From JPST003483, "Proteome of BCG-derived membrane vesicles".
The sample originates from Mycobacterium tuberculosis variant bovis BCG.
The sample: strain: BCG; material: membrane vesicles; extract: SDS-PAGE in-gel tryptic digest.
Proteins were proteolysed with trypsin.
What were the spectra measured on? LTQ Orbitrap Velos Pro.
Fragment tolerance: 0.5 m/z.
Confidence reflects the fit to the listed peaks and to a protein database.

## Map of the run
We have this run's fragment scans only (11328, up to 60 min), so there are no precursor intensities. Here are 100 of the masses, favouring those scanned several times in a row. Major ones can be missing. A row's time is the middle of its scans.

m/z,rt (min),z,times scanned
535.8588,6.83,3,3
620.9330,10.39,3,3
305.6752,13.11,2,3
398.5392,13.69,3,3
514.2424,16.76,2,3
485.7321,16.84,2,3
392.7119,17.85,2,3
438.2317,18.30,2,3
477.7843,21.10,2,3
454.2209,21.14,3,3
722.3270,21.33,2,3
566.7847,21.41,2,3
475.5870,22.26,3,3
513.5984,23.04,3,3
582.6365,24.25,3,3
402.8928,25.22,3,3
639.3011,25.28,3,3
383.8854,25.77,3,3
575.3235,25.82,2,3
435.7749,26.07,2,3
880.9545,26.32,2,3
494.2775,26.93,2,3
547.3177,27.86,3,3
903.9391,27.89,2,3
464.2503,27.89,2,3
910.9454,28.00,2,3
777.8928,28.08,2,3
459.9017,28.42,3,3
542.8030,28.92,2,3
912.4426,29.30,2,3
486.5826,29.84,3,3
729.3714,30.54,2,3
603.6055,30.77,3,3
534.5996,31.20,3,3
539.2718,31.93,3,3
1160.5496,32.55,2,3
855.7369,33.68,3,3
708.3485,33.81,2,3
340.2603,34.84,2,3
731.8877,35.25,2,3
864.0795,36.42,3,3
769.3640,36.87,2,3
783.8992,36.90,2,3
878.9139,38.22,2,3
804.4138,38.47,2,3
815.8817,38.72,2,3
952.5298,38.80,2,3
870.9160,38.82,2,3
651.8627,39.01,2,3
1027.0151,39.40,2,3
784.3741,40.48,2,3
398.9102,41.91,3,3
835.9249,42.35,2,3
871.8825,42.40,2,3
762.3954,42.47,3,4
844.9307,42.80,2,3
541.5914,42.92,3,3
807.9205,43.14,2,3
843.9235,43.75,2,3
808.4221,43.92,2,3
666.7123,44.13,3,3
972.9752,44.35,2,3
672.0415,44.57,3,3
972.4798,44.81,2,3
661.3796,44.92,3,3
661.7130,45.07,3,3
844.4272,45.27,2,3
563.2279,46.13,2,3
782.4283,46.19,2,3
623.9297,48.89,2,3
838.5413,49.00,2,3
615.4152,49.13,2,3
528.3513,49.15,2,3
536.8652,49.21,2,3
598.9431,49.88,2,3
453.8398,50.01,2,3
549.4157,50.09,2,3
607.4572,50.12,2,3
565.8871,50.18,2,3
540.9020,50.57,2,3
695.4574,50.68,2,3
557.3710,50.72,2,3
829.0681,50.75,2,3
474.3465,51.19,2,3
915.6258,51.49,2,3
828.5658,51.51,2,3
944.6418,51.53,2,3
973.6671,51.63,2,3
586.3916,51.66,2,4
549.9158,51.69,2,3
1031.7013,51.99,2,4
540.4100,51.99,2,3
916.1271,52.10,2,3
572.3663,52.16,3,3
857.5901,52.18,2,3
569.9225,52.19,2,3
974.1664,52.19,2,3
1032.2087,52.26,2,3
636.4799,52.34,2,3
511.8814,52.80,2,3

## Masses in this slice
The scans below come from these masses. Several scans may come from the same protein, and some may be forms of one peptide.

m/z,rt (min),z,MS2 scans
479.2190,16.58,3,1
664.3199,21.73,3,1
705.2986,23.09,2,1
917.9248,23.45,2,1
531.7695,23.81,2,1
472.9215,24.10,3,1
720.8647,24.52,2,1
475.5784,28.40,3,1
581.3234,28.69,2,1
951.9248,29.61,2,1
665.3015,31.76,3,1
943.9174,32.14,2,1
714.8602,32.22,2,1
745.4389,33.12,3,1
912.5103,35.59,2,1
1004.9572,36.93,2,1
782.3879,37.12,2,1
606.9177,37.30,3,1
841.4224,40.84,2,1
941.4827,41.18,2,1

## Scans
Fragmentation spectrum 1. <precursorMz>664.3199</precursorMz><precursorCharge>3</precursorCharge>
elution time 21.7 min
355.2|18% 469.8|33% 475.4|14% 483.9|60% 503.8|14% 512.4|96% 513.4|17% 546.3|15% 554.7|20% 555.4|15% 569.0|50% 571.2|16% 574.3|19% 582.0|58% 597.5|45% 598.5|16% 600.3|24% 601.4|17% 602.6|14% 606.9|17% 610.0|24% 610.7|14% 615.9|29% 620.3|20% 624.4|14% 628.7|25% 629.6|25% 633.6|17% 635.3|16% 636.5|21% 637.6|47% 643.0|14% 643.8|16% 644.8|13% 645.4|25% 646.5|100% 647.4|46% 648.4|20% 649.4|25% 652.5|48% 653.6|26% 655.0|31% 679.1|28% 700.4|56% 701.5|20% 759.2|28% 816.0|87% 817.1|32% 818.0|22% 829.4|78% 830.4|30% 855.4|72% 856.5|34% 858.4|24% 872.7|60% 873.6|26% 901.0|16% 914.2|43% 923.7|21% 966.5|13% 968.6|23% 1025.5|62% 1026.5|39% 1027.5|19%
Sequence: RSQAQEEHGLGYC(cam)NITK
Confidence in the match: 0.99
Source protein: Succinate dehydrogenase (frdB_2, A0A655AIK4)
Annotated peaks: {"y11++": 646.5, "b9++": 512.4, "b14++": 816.0, "b7": 829.4, "y7": 855.4, "y9": 1025.5, "b8++": 483.9, "b15++": 872.7, "y10++": 582.0, "b6": 700.4, "b10++": 569.0, "b11++": 597.5, "y9 iso1": 1026.5, "y7 iso1": 856.5, "b7 iso1": 830.4, "b12++": 679.1, "b13++": 759.2, "y8": 968.6, "b6 iso1": 701.5, "b3-NH3": 355.2, "b5": 571.2, "y5": 635.3, "b8": 966.5}

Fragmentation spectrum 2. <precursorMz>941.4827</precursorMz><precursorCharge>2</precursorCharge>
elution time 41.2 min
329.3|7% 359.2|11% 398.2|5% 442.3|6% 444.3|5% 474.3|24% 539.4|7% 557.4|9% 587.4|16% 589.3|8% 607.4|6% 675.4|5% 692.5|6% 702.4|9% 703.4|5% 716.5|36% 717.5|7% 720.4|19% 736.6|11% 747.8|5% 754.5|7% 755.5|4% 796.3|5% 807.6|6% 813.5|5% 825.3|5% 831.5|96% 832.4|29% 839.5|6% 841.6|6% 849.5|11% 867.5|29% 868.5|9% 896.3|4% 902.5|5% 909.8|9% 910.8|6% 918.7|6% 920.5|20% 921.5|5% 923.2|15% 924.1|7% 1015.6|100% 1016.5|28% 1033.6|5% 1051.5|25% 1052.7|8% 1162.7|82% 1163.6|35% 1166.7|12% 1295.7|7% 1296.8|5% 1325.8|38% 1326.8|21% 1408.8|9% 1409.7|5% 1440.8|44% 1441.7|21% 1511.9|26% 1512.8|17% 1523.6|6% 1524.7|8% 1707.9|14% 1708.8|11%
Sequence: ISGLADYFALDELDAIR
Confidence in the match: 0.99
Source protein: Probable biotin-dependent acyl-coenzyme A carboxylase beta2 subunit (accD2, O86318)
Annotated peaks: {"y9": 1015.6, "y7": 831.5, "y10": 1162.7, "y12": 1440.8, "y11": 1325.8, "y6": 716.5, "y10 iso1": 1163.6, "y7 iso1": 832.4, "b8": 867.5, "y9 iso1": 1016.5, "y13": 1511.9, "b10": 1051.5, "y4": 474.3, "y12 iso1": 1441.7, "y11 iso1": 1326.8, "b9-H2O": 920.5, "b7": 720.4, "y13 iso1": 1512.8, "y5": 587.4, "b16": 1707.9, "b11": 1166.7, "y3": 359.2, "b16 iso1": 1708.8, "b8-H2O": 849.5, "b13": 1408.8, "b6": 557.4, "b7-H2O": 702.4, "b8 iso1": 868.5, "b12": 1295.7, "y6 iso1": 717.5, "b6-H2O": 539.4, "a7": 692.5, "b14": 1523.6, "y15++": 841.6, "a8": 839.5, "b5": 442.3, "b12 iso1": 1296.8, "b13 iso1": 1409.7, "b9-H2O iso1": 921.5, "y7-H2O": 813.5, "b10-H2O": 1033.6}

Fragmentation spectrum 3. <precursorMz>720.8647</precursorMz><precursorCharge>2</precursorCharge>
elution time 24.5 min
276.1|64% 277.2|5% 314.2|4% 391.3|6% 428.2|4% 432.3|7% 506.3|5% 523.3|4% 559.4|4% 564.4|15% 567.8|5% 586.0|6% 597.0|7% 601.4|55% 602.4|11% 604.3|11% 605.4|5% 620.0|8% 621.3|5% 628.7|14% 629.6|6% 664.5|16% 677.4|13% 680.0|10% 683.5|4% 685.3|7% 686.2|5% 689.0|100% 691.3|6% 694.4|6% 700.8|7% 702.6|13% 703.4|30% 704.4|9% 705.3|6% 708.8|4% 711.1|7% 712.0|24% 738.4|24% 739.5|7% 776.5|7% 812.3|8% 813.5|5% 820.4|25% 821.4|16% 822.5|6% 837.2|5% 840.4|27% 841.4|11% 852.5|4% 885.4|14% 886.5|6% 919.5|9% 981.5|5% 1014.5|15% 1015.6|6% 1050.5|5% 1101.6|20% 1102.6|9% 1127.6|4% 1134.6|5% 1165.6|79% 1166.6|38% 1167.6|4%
Sequence: IAELEM(ox)HPLDTR
Confidence in the match: 0.99
Source protein: Succinate dehydrogenase (frdB_2, A0A655AIK4)
Annotated peaks: {"b10": 1165.6, "y2": 276.1, "y5": 601.4, "b10 iso1": 1166.6, "b6": 703.4, "b7": 840.4, "y6": 738.4, "parent-H2O++": 712.0, "y11++": 664.5, "y9++": 564.4, "y8": 1014.5, "y7": 885.4, "y10++": 628.7, "b7 iso1": 841.4, "y5 iso1": 602.4, "b8-H2O": 919.5, "b6 iso1": 704.4, "b6-H2O": 685.3, "y6 iso1": 739.5, "y3": 391.3, "y7 iso1": 886.5, "y8 iso1": 1015.6, "b9": 1050.5, "y9": 1127.6, "b3": 314.2}

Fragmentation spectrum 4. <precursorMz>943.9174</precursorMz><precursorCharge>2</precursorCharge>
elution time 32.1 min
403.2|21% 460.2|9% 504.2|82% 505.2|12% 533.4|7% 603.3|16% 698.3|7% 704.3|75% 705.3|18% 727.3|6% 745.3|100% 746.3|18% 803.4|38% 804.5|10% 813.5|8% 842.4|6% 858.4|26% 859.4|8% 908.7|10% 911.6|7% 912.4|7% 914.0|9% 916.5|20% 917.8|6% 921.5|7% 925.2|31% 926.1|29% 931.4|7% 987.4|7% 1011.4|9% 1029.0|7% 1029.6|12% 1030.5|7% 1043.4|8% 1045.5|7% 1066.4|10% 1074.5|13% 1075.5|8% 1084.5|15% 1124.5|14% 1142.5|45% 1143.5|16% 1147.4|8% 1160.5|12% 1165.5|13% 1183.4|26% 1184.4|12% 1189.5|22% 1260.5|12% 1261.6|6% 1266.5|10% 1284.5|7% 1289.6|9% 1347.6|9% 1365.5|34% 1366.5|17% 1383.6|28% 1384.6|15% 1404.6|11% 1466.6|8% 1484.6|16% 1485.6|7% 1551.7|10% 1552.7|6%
Sequence: M(ox)STFDEDEIVTVTPMR
Confidence in the match: 0.90
Source protein: Succinate dehydrogenase (frdB_2, A0A655AIK4)
Annotated peaks: {"y4": 504.2, "y6": 704.3, "y7": 803.4, "b12-H2O": 1365.5, "b12": 1383.6, "b10": 1183.4, "y3": 403.2, "y8": 916.5, "y6 iso1": 705.3, "b12-H2O iso1": 1366.5, "y5": 603.3, "b13": 1484.6, "b12 iso1": 1384.6, "b9": 1084.5, "b10-H2O": 1165.5, "y4 iso1": 505.2, "b10 iso1": 1184.4, "y10": 1160.5, "y12": 1404.6, "y13": 1551.7, "y7 iso1": 804.5, "b11-H2O": 1266.5, "b9-H2O": 1066.4, "y11": 1289.6, "b13-H2O": 1466.6, "b13 iso1": 1485.6, "y9": 1045.5, "b11": 1284.5, "b7": 842.4, "b6": 727.3, "y13 iso1": 1552.7}

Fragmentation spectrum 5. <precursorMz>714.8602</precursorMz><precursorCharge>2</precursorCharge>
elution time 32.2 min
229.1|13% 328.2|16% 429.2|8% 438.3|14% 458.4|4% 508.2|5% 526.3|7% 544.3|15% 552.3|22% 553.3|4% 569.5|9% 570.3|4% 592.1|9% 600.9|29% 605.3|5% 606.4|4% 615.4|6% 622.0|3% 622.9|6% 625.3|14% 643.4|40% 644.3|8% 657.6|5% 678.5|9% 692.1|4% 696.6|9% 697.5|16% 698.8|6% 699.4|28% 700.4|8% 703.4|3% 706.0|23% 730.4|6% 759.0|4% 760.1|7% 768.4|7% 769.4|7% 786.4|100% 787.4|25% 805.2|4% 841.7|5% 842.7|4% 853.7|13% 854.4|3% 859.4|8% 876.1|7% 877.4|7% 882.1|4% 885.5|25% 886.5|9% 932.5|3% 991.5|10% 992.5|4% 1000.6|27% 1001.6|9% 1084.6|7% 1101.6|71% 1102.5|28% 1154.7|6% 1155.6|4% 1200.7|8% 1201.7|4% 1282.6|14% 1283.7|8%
Sequence: DLVTDVSFNYQK
Confidence in the match: 0.90
Source protein: Succinate dehydrogenase (frdB_2, A0A655AIK4)
Annotated peaks: {"y6": 786.4, "y9": 1101.6, "b6": 643.4, "y10++": 600.9, "y5": 699.4, "y9 iso1": 1102.5, "y8": 1000.6, "y7": 885.5, "y6 iso1": 787.4, "parent-H2O++": 706.0, "y4": 552.3, "b3": 328.2, "b5": 544.3, "b11": 1282.6, "b6-H2O": 625.3, "y3": 438.3, "b2": 229.1, "b9": 991.5, "y7 iso1": 886.5, "y8 iso1": 1001.6, "b11 iso1": 1283.7, "b4": 429.2, "y5 iso1": 700.4, "y10": 1200.7, "b8-H2O": 859.4, "b6 iso1": 644.3, "b5-H2O": 526.3, "y6-H2O": 768.4, "b8": 877.4, "y9-NH3": 1084.6, "b7": 730.4, "b10": 1154.7, "a6": 615.4, "y11++": 657.6, "b10 iso1": 1155.6, "y4 iso1": 553.3, "b9 iso1": 992.5, "y10 iso1": 1201.7}

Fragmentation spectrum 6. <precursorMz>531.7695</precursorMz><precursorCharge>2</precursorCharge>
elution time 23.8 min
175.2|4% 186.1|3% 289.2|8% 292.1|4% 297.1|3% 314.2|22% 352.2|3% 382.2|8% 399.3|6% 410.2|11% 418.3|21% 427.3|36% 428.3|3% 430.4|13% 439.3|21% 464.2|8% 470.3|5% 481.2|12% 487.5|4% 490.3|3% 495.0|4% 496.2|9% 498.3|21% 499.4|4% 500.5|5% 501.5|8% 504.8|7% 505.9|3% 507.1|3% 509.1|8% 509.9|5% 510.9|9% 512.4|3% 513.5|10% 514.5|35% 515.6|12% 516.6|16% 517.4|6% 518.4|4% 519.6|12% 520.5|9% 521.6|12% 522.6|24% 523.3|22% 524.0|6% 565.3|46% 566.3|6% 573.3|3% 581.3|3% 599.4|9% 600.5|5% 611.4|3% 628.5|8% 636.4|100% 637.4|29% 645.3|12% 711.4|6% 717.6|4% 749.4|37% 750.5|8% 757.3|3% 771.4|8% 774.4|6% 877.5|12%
Sequence: ANQIAFENR
Confidence in the match: 0.99
Source protein: Probable biotin-dependent acyl-coenzyme A carboxylase beta2 subunit (accD2, O86318)
Annotated peaks: {"y5": 636.4, "y4": 565.3, "y6": 749.4, "b4": 427.3, "y5 iso1": 637.4, "parent-H2O++": 522.6, "b3": 314.2, "y3": 418.3, "y7++": 439.3, "b5": 498.3, "y7-H2O++": 430.4, "y7": 877.5, "b6": 645.3, "b5-NH3": 481.2, "b4-NH3": 410.2, "y8++": 496.2, "y2": 289.2, "y6 iso1": 750.5, "y4 iso1": 566.3, "b7": 774.4, "a4": 399.3, "a5": 470.3, "b5 iso1": 499.4, "y1": 175.2, "b2": 186.1, "b3-NH3": 297.1, "b4 iso1": 428.3}

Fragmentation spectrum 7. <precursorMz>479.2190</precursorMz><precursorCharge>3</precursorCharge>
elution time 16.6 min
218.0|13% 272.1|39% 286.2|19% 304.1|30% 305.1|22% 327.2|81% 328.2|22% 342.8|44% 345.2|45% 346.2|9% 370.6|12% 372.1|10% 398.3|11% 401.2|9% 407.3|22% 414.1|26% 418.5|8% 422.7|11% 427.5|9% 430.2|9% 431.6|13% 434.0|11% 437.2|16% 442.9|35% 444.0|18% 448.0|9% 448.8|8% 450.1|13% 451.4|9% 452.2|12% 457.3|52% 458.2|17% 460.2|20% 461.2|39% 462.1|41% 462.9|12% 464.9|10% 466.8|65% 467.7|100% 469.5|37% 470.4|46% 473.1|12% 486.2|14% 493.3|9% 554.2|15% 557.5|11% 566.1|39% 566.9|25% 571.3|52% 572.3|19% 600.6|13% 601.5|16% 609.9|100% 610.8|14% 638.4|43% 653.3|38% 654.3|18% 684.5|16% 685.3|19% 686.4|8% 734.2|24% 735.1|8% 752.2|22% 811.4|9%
Sequence: C(cam)GSC(cam)SAEINGKPR
Confidence in the match: 0.99
Source protein: Succinate dehydrogenase (frdB_2, A0A655AIK4)
Annotated peaks: {"y11++": 609.9, "y4": 457.3, "y5": 571.3, "y6++": 342.8, "y12++": 638.4, "y2": 272.1, "y10++": 566.1, "y8++": 442.9, "b7-H2O": 734.2, "b7": 752.2, "y7++": 407.3, "y5 iso1": 572.3, "y5++": 286.2, "y4 iso1": 458.2, "y6": 684.5, "y9++": 486.2, "b2": 218.0, "b7-H2O iso1": 735.1}

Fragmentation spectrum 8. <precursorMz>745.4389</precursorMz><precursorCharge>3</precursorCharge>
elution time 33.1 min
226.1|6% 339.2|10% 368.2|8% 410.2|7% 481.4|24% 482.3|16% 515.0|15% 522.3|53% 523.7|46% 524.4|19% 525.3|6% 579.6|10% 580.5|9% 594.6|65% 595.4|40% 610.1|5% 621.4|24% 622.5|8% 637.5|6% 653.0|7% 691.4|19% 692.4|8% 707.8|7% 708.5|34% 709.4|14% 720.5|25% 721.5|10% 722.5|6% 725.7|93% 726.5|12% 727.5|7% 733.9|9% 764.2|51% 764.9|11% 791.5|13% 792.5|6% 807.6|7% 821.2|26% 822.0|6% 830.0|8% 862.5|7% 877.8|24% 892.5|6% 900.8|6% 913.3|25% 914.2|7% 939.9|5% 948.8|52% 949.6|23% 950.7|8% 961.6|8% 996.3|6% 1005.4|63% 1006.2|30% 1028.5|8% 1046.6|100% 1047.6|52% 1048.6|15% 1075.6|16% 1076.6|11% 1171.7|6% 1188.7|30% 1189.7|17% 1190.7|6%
Sequence: PQIAALNPGVNLPGTAVVPLHR
Confidence in the match: 0.90
Source protein: Phosphate-binding protein PstS 1 (pstS1, P9WGU1)
Annotated peaks: {"y10": 1046.6, "y20++": 1005.4, "y4": 522.3, "y10 iso1": 1047.6, "y19++": 948.8, "y15++": 764.2, "b7": 708.5, "b12": 1188.7, "y16++": 821.2, "y18++": 913.3, "y6": 720.5, "b5": 481.4, "y5": 621.4, "y17++": 877.8, "y9": 949.6, "b7-NH3": 691.4, "b12 iso1": 1189.7, "b11": 1075.6, "b7 iso1": 709.4, "y7": 791.5, "b11 iso1": 1076.6, "y6 iso1": 721.5, "b3": 339.2, "b10": 961.6, "y9 iso1": 950.7, "y5 iso1": 622.5, "b7-NH3 iso1": 692.4, "b17++": 807.6, "b4": 410.2, "b9": 862.5, "y12++": 637.5, "y7 iso1": 792.5, "b12-NH3": 1171.7, "b2": 226.1, "y8": 892.5, "y20-H2O++": 996.3}

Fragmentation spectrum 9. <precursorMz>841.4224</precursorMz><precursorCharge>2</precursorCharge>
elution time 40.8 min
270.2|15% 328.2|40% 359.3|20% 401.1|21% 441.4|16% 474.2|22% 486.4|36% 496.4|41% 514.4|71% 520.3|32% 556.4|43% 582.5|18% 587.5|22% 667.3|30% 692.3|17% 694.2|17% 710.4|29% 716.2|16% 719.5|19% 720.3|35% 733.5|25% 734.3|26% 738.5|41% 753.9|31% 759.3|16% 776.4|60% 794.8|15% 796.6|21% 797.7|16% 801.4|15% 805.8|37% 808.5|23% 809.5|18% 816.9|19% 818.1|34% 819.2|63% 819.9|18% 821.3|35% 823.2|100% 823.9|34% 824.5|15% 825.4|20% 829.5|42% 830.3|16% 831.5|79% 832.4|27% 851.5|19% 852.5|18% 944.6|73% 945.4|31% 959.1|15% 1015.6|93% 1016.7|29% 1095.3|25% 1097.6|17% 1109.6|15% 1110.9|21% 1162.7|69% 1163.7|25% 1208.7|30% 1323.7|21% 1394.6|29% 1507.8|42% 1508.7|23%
Relative to scan 2, the neutral mass is about 200.12 Da lighter. The peaks in common include scan 2's y3, y4, y5, y7, y9 and y10. Shifted by that mass: scan 2's b7 to 520.3 (b5 here), b8 to 667.3 (b6 here), b10 to 851.5 (b8 here), b13 to 1208.7 (b11 here), b14 to 1323.7 (b12 here).
Sequence: GLADYFALDELDAIR
Confidence in the match: 0.99
Source protein: Probable biotin-dependent acyl-coenzyme A carboxylase beta2 subunit (accD2, O86318)
Annotated peaks: {"y9": 1015.6, "y7": 831.5, "y8": 944.6, "y10": 1162.7, "b14": 1507.8, "b7": 738.5, "b5": 520.3, "y8 iso1": 945.4, "b6": 667.3, "b11": 1208.7, "a7": 710.4, "b13": 1394.6, "y9 iso1": 1016.7, "y10 iso1": 1163.7, "b14 iso1": 1508.7, "y5": 587.5, "y4": 474.2, "b12": 1323.7, "y3": 359.3, "b8": 851.5}

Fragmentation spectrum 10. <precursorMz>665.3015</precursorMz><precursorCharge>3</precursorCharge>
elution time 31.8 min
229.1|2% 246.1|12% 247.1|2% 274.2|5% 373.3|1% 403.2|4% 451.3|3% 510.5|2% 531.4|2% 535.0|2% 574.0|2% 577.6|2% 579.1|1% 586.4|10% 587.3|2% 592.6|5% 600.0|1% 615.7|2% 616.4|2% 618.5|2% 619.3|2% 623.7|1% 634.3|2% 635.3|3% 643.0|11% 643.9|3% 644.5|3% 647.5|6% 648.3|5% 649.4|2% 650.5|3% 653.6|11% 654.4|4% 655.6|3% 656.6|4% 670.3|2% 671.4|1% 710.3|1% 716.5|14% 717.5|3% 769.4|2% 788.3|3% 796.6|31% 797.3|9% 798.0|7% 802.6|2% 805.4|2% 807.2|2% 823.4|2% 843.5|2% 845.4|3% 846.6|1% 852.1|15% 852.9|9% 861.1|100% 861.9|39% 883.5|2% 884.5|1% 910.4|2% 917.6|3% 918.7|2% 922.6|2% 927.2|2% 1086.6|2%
Sequence: C(cam)IEC(cam)FLC(cam)QNVC(cam)HVVR
Confidence in the match: 0.99
Source protein: Succinate dehydrogenase (frdB_2, A0A655AIK4)
Annotated peaks: {"y13++ or b13++": 861.1, "y12++": 796.6, "b13-H2O++ or y13-H2O++": 852.1, "y11++": 716.5, "a2": 246.1, "y10++": 643.0, "y9++": 586.4, "b3": 403.2, "y14++": 917.6, "b6-H2O": 805.4, "y4": 510.5}

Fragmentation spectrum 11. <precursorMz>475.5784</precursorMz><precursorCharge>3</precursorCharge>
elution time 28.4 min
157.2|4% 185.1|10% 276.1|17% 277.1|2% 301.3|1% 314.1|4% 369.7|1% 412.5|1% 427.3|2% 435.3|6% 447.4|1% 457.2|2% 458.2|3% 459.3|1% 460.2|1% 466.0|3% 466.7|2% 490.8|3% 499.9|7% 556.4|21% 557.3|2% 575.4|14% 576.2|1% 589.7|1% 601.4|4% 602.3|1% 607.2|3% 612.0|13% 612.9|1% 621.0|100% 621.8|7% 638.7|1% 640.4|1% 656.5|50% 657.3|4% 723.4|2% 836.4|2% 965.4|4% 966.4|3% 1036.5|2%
Against scan 3, this peptide measures about 16.00 Da lighter. Recurring here: scan 3's b3, y2 and y5. Shifted by that mass, divided by the ion's charge: that scan's y10++ to 621.0, y11++ to 656.5.
Sequence: IAELEMHPLDTR
Confidence in the match: 0.99
Source protein: Succinate dehydrogenase (frdB_2, A0A655AIK4)
Annotated peaks: {"y10++": 621.0, "y11++": 656.5, "y9++ or b5": 556.4, "y2": 276.1, "b10++": 575.4, "y10-H2O++": 612.0, "b2": 185.1, "y8++": 499.9, "y7++": 435.3, "y5": 601.4, "b3": 314.1, "y8-H2O++": 490.8, "b4": 427.3, "y5 iso1": 602.3}

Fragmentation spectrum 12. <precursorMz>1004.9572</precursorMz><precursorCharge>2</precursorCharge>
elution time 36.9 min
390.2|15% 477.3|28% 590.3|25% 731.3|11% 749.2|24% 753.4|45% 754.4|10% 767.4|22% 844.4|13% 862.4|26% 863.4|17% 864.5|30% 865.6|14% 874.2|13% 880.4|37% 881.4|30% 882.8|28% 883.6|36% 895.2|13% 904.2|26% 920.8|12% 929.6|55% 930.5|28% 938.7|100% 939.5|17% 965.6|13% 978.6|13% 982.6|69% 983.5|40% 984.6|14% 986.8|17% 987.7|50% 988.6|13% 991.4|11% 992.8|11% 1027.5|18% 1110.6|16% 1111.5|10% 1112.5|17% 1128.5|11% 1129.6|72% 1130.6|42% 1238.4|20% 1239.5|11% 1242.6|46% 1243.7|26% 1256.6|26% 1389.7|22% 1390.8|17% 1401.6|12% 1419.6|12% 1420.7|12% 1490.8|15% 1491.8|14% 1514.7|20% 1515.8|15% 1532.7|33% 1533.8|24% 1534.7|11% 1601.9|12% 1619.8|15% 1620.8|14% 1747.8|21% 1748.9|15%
Sequence: SDGSGDTFLFTQYLSKQD
Confidence in the match: 0.99
Source protein: Phosphate-binding protein PstS 1 (pstS1, P9WGU1)
Annotated peaks: {"b17++": 938.7, "y9": 1129.6, "y8": 982.6, "y10": 1242.6, "y6": 753.4, "y9 iso1": 1130.6, "y8 iso1": 983.5, "b9": 880.4, "b14": 1532.7, "y7": 881.4, "y7-NH3": 864.5, "y4": 477.3, "y10 iso1": 1243.7, "b12": 1256.6, "b9-H2O": 862.4, "y16++": 904.2, "y5": 590.3, "b14 iso1": 1533.8, "b8-H2O": 749.2, "b8": 767.4, "y11": 1389.7, "b16": 1747.8, "b14-H2O": 1514.7, "b10": 1027.5, "y9-NH3": 1112.5, "y11 iso1": 1390.8, "b11-H2O": 1110.6, "b14-H2O iso1": 1515.8, "b15": 1619.8, "y12": 1490.8, "y3": 390.2, "b16 iso1": 1748.9, "b15 iso1": 1620.8, "y7-NH3 iso1": 865.6, "y12 iso1": 1491.8, "y8-NH3": 965.6, "b13": 1419.6, "b13 iso1": 1420.7, "b13-H2O": 1401.6, "b11": 1128.5, "b11-H2O iso1": 1111.5, "y6 iso1": 754.4}

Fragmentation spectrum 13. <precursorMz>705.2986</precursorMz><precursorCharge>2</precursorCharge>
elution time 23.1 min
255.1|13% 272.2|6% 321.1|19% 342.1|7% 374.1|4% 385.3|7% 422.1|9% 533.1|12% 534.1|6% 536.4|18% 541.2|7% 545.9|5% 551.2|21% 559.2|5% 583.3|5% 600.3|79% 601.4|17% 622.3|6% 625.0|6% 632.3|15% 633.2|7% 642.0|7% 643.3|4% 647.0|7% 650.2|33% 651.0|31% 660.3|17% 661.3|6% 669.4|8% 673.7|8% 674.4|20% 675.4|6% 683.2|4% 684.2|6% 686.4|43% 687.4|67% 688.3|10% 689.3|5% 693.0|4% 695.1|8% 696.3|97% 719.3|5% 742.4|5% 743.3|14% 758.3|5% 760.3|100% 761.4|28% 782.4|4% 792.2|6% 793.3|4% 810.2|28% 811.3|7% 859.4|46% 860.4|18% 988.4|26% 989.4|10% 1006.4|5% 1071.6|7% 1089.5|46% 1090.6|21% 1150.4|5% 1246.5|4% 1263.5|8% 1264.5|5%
Sequence: C(cam)C(cam)TEVC(cam)PENIK
Confidence in the match: 0.99
Source protein: Succinate dehydrogenase (frdB_2, A0A655AIK4)
Annotated peaks: {"y6": 760.3, "parent-H2O++": 696.3, "y5": 600.3, "y7": 859.4, "y9": 1089.5, "b5": 650.2, "y6 iso1": 761.4, "b6": 810.2, "y8": 988.4, "y9 iso1": 1090.6, "b4": 551.2, "b2": 321.1, "y7 iso1": 860.4, "y9-H2O++": 536.4, "y5 iso1": 601.4, "b5-H2O": 632.3, "y6-NH3": 743.3, "b4-H2O": 533.1, "y8 iso1": 989.4, "b3": 422.1, "b10": 1263.5, "b6 iso1": 811.3, "y9-H2O": 1071.6, "a5": 622.3, "b6-H2O": 792.2, "y5-NH3": 583.3, "y6-H2O": 742.4, "b10 iso1": 1264.5, "b9": 1150.4, "b10-NH3": 1246.5, "y3": 374.1}

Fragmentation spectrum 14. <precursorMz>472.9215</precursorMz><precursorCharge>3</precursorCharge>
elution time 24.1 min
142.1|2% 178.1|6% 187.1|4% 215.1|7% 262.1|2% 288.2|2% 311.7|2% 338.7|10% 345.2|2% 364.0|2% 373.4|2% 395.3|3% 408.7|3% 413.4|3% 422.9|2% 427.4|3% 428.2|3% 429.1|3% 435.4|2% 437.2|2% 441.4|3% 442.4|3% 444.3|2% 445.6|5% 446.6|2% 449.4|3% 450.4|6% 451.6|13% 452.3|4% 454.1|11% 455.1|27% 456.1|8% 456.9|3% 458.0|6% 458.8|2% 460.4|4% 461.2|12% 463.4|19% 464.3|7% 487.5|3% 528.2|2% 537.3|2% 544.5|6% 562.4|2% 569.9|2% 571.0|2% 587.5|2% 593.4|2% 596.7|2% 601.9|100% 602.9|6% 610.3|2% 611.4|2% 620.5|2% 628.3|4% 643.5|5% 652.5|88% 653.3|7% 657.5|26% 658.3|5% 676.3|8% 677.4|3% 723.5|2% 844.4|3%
Sequence: ITDNALIPM(ox)KER
Confidence in the match: 0.99
Source protein: Succinate dehydrogenase (frdB_2, A0A655AIK4)
Annotated peaks: {"y10++": 601.9, "y11++": 652.5, "y7++": 451.6, "y5++": 338.7, "y5": 676.3, "b2": 215.1, "y9++": 544.5, "b6": 628.3, "a2": 187.1, "y5 iso1": 677.4, "y6++": 395.3, "b4": 444.3}

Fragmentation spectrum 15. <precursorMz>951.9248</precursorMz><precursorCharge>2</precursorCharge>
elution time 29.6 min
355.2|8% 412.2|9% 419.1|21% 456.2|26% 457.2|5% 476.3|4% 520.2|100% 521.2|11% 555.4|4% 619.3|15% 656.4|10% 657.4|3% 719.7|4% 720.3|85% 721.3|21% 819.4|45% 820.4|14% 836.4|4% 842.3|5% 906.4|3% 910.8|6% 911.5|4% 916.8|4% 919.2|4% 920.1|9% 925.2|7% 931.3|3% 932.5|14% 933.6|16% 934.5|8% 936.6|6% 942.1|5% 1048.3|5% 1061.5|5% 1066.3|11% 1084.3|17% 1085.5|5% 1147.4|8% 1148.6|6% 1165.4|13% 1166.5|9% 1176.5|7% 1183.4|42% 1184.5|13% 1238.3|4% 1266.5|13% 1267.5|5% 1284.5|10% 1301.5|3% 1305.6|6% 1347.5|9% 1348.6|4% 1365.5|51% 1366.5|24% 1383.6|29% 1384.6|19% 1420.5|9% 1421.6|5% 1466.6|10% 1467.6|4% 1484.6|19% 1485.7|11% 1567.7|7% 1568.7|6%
Against scan 4, the neutral mass is about 16.01 Da heavier. The peaks in common include scan 4's b7, b9, b10, b11, b12 and b13. Moved by the same mass: scan 4's y3 to 419.1, y4 to 520.2, y5 to 619.3, y6 to 720.3, y7 to 819.4.
Sequence: M(ox)STFDEDEIVTVTPM(ox)R
Confidence in the match: 0.99
Source protein: Succinate dehydrogenase (frdB_2, A0A655AIK4)
Annotated peaks: {"y4": 520.2, "y6": 720.3, "b12-H2O": 1365.5, "y7": 819.4, "b10": 1183.4, "b12": 1383.6, "b12-H2O iso1": 1366.5, "y6 iso1": 721.3, "y3": 419.1, "b12 iso1": 1384.6, "b13": 1484.6, "b9": 1084.3, "y5": 619.3, "y8": 932.5, "y7 iso1": 820.4, "b10 iso1": 1184.5, "b11-H2O": 1266.5, "b10-H2O": 1165.4, "y4 iso1": 521.2, "b9-H2O": 1066.3, "b13 iso1": 1485.7, "b13-H2O": 1466.6, "b11": 1284.5, "y12": 1420.5, "b10-H2O iso1": 1166.5, "y13": 1567.7, "y10": 1176.5, "y11": 1305.6, "y13 iso1": 1568.7, "y12 iso1": 1421.6, "b7": 842.3, "y9": 1061.5, "b13-H2O iso1": 1467.6}

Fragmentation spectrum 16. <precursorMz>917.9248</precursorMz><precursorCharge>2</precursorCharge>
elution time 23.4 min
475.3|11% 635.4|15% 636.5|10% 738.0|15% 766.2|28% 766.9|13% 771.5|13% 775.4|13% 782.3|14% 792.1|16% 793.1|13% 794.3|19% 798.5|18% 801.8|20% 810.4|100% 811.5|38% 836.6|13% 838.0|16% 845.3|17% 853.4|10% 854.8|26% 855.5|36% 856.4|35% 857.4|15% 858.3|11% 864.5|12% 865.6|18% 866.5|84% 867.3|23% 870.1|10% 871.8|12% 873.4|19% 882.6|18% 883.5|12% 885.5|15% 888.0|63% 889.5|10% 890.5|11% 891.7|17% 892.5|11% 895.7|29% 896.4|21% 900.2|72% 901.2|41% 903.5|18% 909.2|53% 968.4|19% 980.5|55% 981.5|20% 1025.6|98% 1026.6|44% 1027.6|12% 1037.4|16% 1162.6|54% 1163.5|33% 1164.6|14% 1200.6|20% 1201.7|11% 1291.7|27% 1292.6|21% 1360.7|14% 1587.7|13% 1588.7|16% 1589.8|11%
Compared with scan 1, this peptide measures about 156.10 Da lighter. Recurring here: that scan's y5, y7, y8 and y9. Shifted by that mass, divided by the ion's charge: scan 1's b8 to 810.4 (b7 here), b14++ to 738.0 (b13++ here).
Sequence: SQAQEEHGLGYC(cam)NITK
Confidence in the match: 0.99
Source protein: Succinate dehydrogenase (frdB_2, A0A655AIK4)
Annotated peaks: {"b7": 810.4, "y9": 1025.6, "b9": 980.5, "y10": 1162.6, "parent-H2O++": 909.2, "y9 iso1": 1026.6, "b7 iso1": 811.5, "y7": 855.5, "y10 iso1": 1163.5, "y11": 1291.7, "y11 iso1": 1292.6, "b11": 1200.6, "b9 iso1": 981.5, "y8": 968.4, "y6": 798.5, "b10": 1037.4, "b14 iso1": 1588.7, "y5": 635.4, "b13++": 738.0, "b12": 1360.7, "a7": 782.3, "b14": 1587.7, "b11 iso1": 1201.7, "y4": 475.3}

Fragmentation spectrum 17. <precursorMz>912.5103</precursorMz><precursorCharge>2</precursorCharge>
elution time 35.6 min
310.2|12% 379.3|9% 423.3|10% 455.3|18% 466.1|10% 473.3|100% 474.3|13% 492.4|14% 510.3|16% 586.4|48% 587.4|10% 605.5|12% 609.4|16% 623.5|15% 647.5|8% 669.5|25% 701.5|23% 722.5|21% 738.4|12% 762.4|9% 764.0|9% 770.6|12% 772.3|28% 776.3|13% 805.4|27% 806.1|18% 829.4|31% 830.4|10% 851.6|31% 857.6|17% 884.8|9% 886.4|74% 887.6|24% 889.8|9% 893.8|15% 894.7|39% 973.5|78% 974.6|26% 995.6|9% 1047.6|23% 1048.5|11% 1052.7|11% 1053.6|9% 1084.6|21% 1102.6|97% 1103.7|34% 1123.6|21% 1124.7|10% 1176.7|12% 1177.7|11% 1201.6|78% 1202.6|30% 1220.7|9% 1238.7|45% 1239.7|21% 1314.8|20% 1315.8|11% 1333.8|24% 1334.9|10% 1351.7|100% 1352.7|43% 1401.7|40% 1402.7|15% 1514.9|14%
Sequence: LPVISLVESGGADLPTQK
Confidence in the match: 0.99
Source protein: Probable biotin-dependent acyl-coenzyme A carboxylase beta2 subunit (accD2, O86318)
Annotated peaks: {"b14": 1351.7, "y4": 473.3, "y11": 1102.6, "y12": 1201.6, "y10": 973.5, "y9": 886.4, "y5": 586.4, "b13": 1238.7, "b14 iso1": 1352.7, "y14": 1401.7, "y11 iso1": 1103.7, "y8": 829.4, "b8": 851.6, "y12 iso1": 1202.6, "y7": 772.3, "y10 iso1": 974.6, "y9 iso1": 887.6, "b14-H2O": 1333.8, "y6": 701.5, "b7": 722.5, "b12": 1123.6, "b13 iso1": 1239.7, "y13": 1314.8, "y4-H2O": 455.3, "b5": 510.3, "b6": 623.5, "y14 iso1": 1402.7, "b5-H2O": 492.4, "y15": 1514.9, "y4 iso1": 474.3, "b3": 310.2, "b11": 1052.7, "y13 iso1": 1315.8, "y5 iso1": 587.4, "y8 iso1": 830.4, "b14-H2O iso1": 1334.9, "b4": 423.3, "b12 iso1": 1124.7, "b10": 995.6, "b13-H2O": 1220.7, "b11 iso1": 1053.6}

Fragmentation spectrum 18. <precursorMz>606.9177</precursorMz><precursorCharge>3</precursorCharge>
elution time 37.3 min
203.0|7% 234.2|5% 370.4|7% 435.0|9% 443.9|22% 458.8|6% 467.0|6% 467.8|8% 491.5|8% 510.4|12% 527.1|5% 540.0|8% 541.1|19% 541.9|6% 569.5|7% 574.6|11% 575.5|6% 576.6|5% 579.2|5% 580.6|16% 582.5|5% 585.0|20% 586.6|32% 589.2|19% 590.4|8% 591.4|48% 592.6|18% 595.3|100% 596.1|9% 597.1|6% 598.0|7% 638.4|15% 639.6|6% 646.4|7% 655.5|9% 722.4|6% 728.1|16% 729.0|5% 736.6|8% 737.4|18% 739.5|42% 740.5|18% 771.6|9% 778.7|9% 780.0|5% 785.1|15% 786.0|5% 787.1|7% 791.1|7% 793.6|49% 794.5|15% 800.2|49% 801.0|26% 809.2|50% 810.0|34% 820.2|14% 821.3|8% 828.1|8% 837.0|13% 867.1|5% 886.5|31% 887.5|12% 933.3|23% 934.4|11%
Sequence: SDGSGDTFLFTQYLSK plus an iron(III) ion in place of three protons (+52.911 Da), site not determined
Confidence in the match: 0.90
Source protein: Phosphate-binding protein PstS 1 (pstS1, P9WGU1)
Annotated peaks: {"y14++": 809.2, "b14++": 793.6, "b11++": 591.4, "y6": 739.5, "y7": 886.5, "b9": 933.3, "y7++": 443.9, "b10++": 541.1, "y6 iso1": 740.5, "y12-H2O++ or b13-H2O++": 728.1, "y5": 638.4, "b8": 820.2, "b15++": 837.0, "y4": 510.4, "y7 iso1": 887.5, "b9 iso1": 934.4, "b12++": 655.5, "b8 iso1": 821.3, "y8-H2O++": 491.5, "y6++": 370.4, "b2": 203.0, "y5 iso1": 639.6, "y6-NH3": 722.4, "y2": 234.2}

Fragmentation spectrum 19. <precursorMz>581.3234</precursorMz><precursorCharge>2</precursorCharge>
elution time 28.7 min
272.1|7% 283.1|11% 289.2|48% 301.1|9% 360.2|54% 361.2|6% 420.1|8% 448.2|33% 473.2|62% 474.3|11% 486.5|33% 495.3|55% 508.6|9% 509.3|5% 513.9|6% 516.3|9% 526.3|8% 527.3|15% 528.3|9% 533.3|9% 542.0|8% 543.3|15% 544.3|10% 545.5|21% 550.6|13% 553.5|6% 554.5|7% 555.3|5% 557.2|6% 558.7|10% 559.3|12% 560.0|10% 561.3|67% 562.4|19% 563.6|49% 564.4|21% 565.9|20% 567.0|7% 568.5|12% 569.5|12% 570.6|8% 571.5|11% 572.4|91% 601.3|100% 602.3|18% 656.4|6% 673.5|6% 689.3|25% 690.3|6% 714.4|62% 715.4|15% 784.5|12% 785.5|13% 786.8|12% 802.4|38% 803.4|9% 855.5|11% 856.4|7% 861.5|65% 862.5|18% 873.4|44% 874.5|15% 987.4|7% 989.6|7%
Sequence: ATQFIQLANR
Confidence in the match: 0.99
Source protein: Probable biotin-dependent acyl-coenzyme A carboxylase beta2 subunit (accD2, O86318)
Annotated peaks: {"y5": 601.3, "parent-H2O++": 572.4, "b5": 561.3, "y7": 861.5, "y6": 714.4, "y4": 473.2, "y8++": 495.3, "y3": 360.2, "y2": 289.2, "b8": 873.4, "b7": 802.4, "b4": 448.2, "b6": 689.3, "b5 iso1": 562.4, "y7 iso1": 862.5, "y5 iso1": 602.3, "b8 iso1": 874.5, "y6 iso1": 715.4, "b5-H2O": 543.3, "b3-H2O": 283.1, "b8-H2O": 855.5, "y4 iso1": 474.3, "b7 iso1": 803.4, "a5": 533.3, "b3": 301.1, "a4": 420.1, "y2-NH3": 272.1, "y8": 989.6, "b9": 987.4, "y3 iso1": 361.2, "b6 iso1": 690.3}

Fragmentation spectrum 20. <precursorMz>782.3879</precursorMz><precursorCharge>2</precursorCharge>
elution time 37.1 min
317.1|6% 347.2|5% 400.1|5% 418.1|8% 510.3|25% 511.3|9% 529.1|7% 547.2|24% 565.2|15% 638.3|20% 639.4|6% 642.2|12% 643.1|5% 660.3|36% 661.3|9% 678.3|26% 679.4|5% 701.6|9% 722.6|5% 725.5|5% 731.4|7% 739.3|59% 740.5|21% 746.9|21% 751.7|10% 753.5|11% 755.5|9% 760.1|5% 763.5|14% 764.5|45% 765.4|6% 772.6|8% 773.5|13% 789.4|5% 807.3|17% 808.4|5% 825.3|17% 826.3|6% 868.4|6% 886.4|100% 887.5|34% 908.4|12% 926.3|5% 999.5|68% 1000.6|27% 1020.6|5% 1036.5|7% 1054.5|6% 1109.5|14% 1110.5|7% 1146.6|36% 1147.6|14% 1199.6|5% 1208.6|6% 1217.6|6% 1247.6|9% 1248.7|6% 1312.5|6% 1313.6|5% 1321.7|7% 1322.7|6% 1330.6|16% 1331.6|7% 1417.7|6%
Compared with scan 18, this peptide measures about 254.97 Da lighter. Shared peaks include that scan's y4, y5, y6 and y7. Moved by the same mass: that scan's b8 to 565.2 (b6 here), b9 to 678.3 (b7 here).
Sequence: GSGDTFLFTQYLSK
Confidence in the match: 0.99
Source protein: Phosphate-binding protein PstS 1 (pstS1, P9WGU1)
Annotated peaks: {"y7": 886.4, "y8": 999.5, "y6": 739.3, "y9": 1146.6, "b7-H2O": 660.3, "y7 iso1": 887.5, "y8 iso1": 1000.6, "b7": 678.3, "y4": 510.3, "b6-H2O": 547.2, "y6 iso1": 740.5, "y5": 638.3, "b8": 825.3, "b8-H2O": 807.3, "b12": 1330.6, "b6": 565.2, "y9 iso1": 1147.6, "parent-H2O++": 773.5, "b9-H2O": 908.4, "y10": 1247.6, "y12-H2O++": 701.6, "y4 iso1": 511.3, "b7-H2O iso1": 661.3, "b5": 418.1, "b12 iso1": 1331.6, "b10-H2O": 1036.5, "b12-H2O": 1312.5, "b8 iso1": 826.3, "b10": 1054.5, "y7-H2O": 868.4, "b13": 1417.7, "y10 iso1": 1248.7, "b11": 1217.6, "b4": 317.1, "y5 iso1": 639.4, "b7 iso1": 679.4, "b5-H2O": 400.1, "y3": 347.2, "b8-H2O iso1": 808.4, "b9": 926.3, "b11-H2O": 1199.6}

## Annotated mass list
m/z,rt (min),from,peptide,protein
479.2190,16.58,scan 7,C(cam)GSC(cam)SAEINGKPR,Succinate dehydrogenase (A0A655AIK4)
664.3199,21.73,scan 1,RSQAQEEHGLGYC(cam)NITK,Succinate dehydrogenase (A0A655AIK4)
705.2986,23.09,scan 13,C(cam)C(cam)TEVC(cam)PENIK,Succinate dehydrogenase (A0A655AIK4)
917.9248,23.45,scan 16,SQAQEEHGLGYC(cam)NITK,Succinate dehydrogenase (A0A655AIK4)
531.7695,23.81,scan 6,ANQIAFENR,accD2
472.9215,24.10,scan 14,ITDNALIPM(ox)KER,Succinate dehydrogenase (A0A655AIK4)
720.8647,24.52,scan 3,IAELEM(ox)HPLDTR,Succinate dehydrogenase (A0A655AIK4)
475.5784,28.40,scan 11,IAELEMHPLDTR,Succinate dehydrogenase (A0A655AIK4)
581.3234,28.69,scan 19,ATQFIQLANR,accD2
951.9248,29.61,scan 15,M(ox)STFDEDEIVTVTPM(ox)R,Succinate dehydrogenase (A0A655AIK4)
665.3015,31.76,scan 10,C(cam)IEC(cam)FLC(cam)QNVC(cam)HVVR,Succinate dehydrogenase (A0A655AIK4)
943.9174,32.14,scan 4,M(ox)STFDEDEIVTVTPMR,Succinate dehydrogenase (A0A655AIK4)
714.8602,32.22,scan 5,DLVTDVSFNYQK,Succinate dehydrogenase (A0A655AIK4)
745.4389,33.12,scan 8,PQIAALNPGVNLPGTAVVPLHR,pstS1
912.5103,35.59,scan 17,LPVISLVESGGADLPTQK,accD2
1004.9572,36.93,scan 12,SDGSGDTFLFTQYLSKQD,pstS1
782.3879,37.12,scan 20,GSGDTFLFTQYLSK,pstS1
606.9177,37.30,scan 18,"SDGSGDTFLFTQYLSK plus an iron(III) ion in place of three protons (+52.911 Da), site not determined",pstS1
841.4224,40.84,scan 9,GLADYFALDELDAIR,accD2
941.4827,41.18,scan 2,ISGLADYFALDELDAIR,accD2

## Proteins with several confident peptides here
- Scans 1, 3, 4, 5, 7, 10, 11, 13, 14, 15 and 16: 9 peptides of Succinate dehydrogenase (frdB_2, A0A655AIK4). These scans cover residues 58-70, 77-92, 99-110, 144-158, 176-187 and 190-229 of its 248 residues.
- Scans 2, 6, 9, 17 and 19: 5 peptides of Probable biotin-dependent acyl-coenzyme A carboxylase beta2 subunit (accD2, O86318). These scans cover residues 124-150, 234-250 and 349-358 of its 529 residues.
- Scans 8, 12, 18 and 20: 4 peptides of Phosphate-binding protein PstS 1 (pstS1, P9WGU1). These scans cover residues 164-203 of its 374 residues.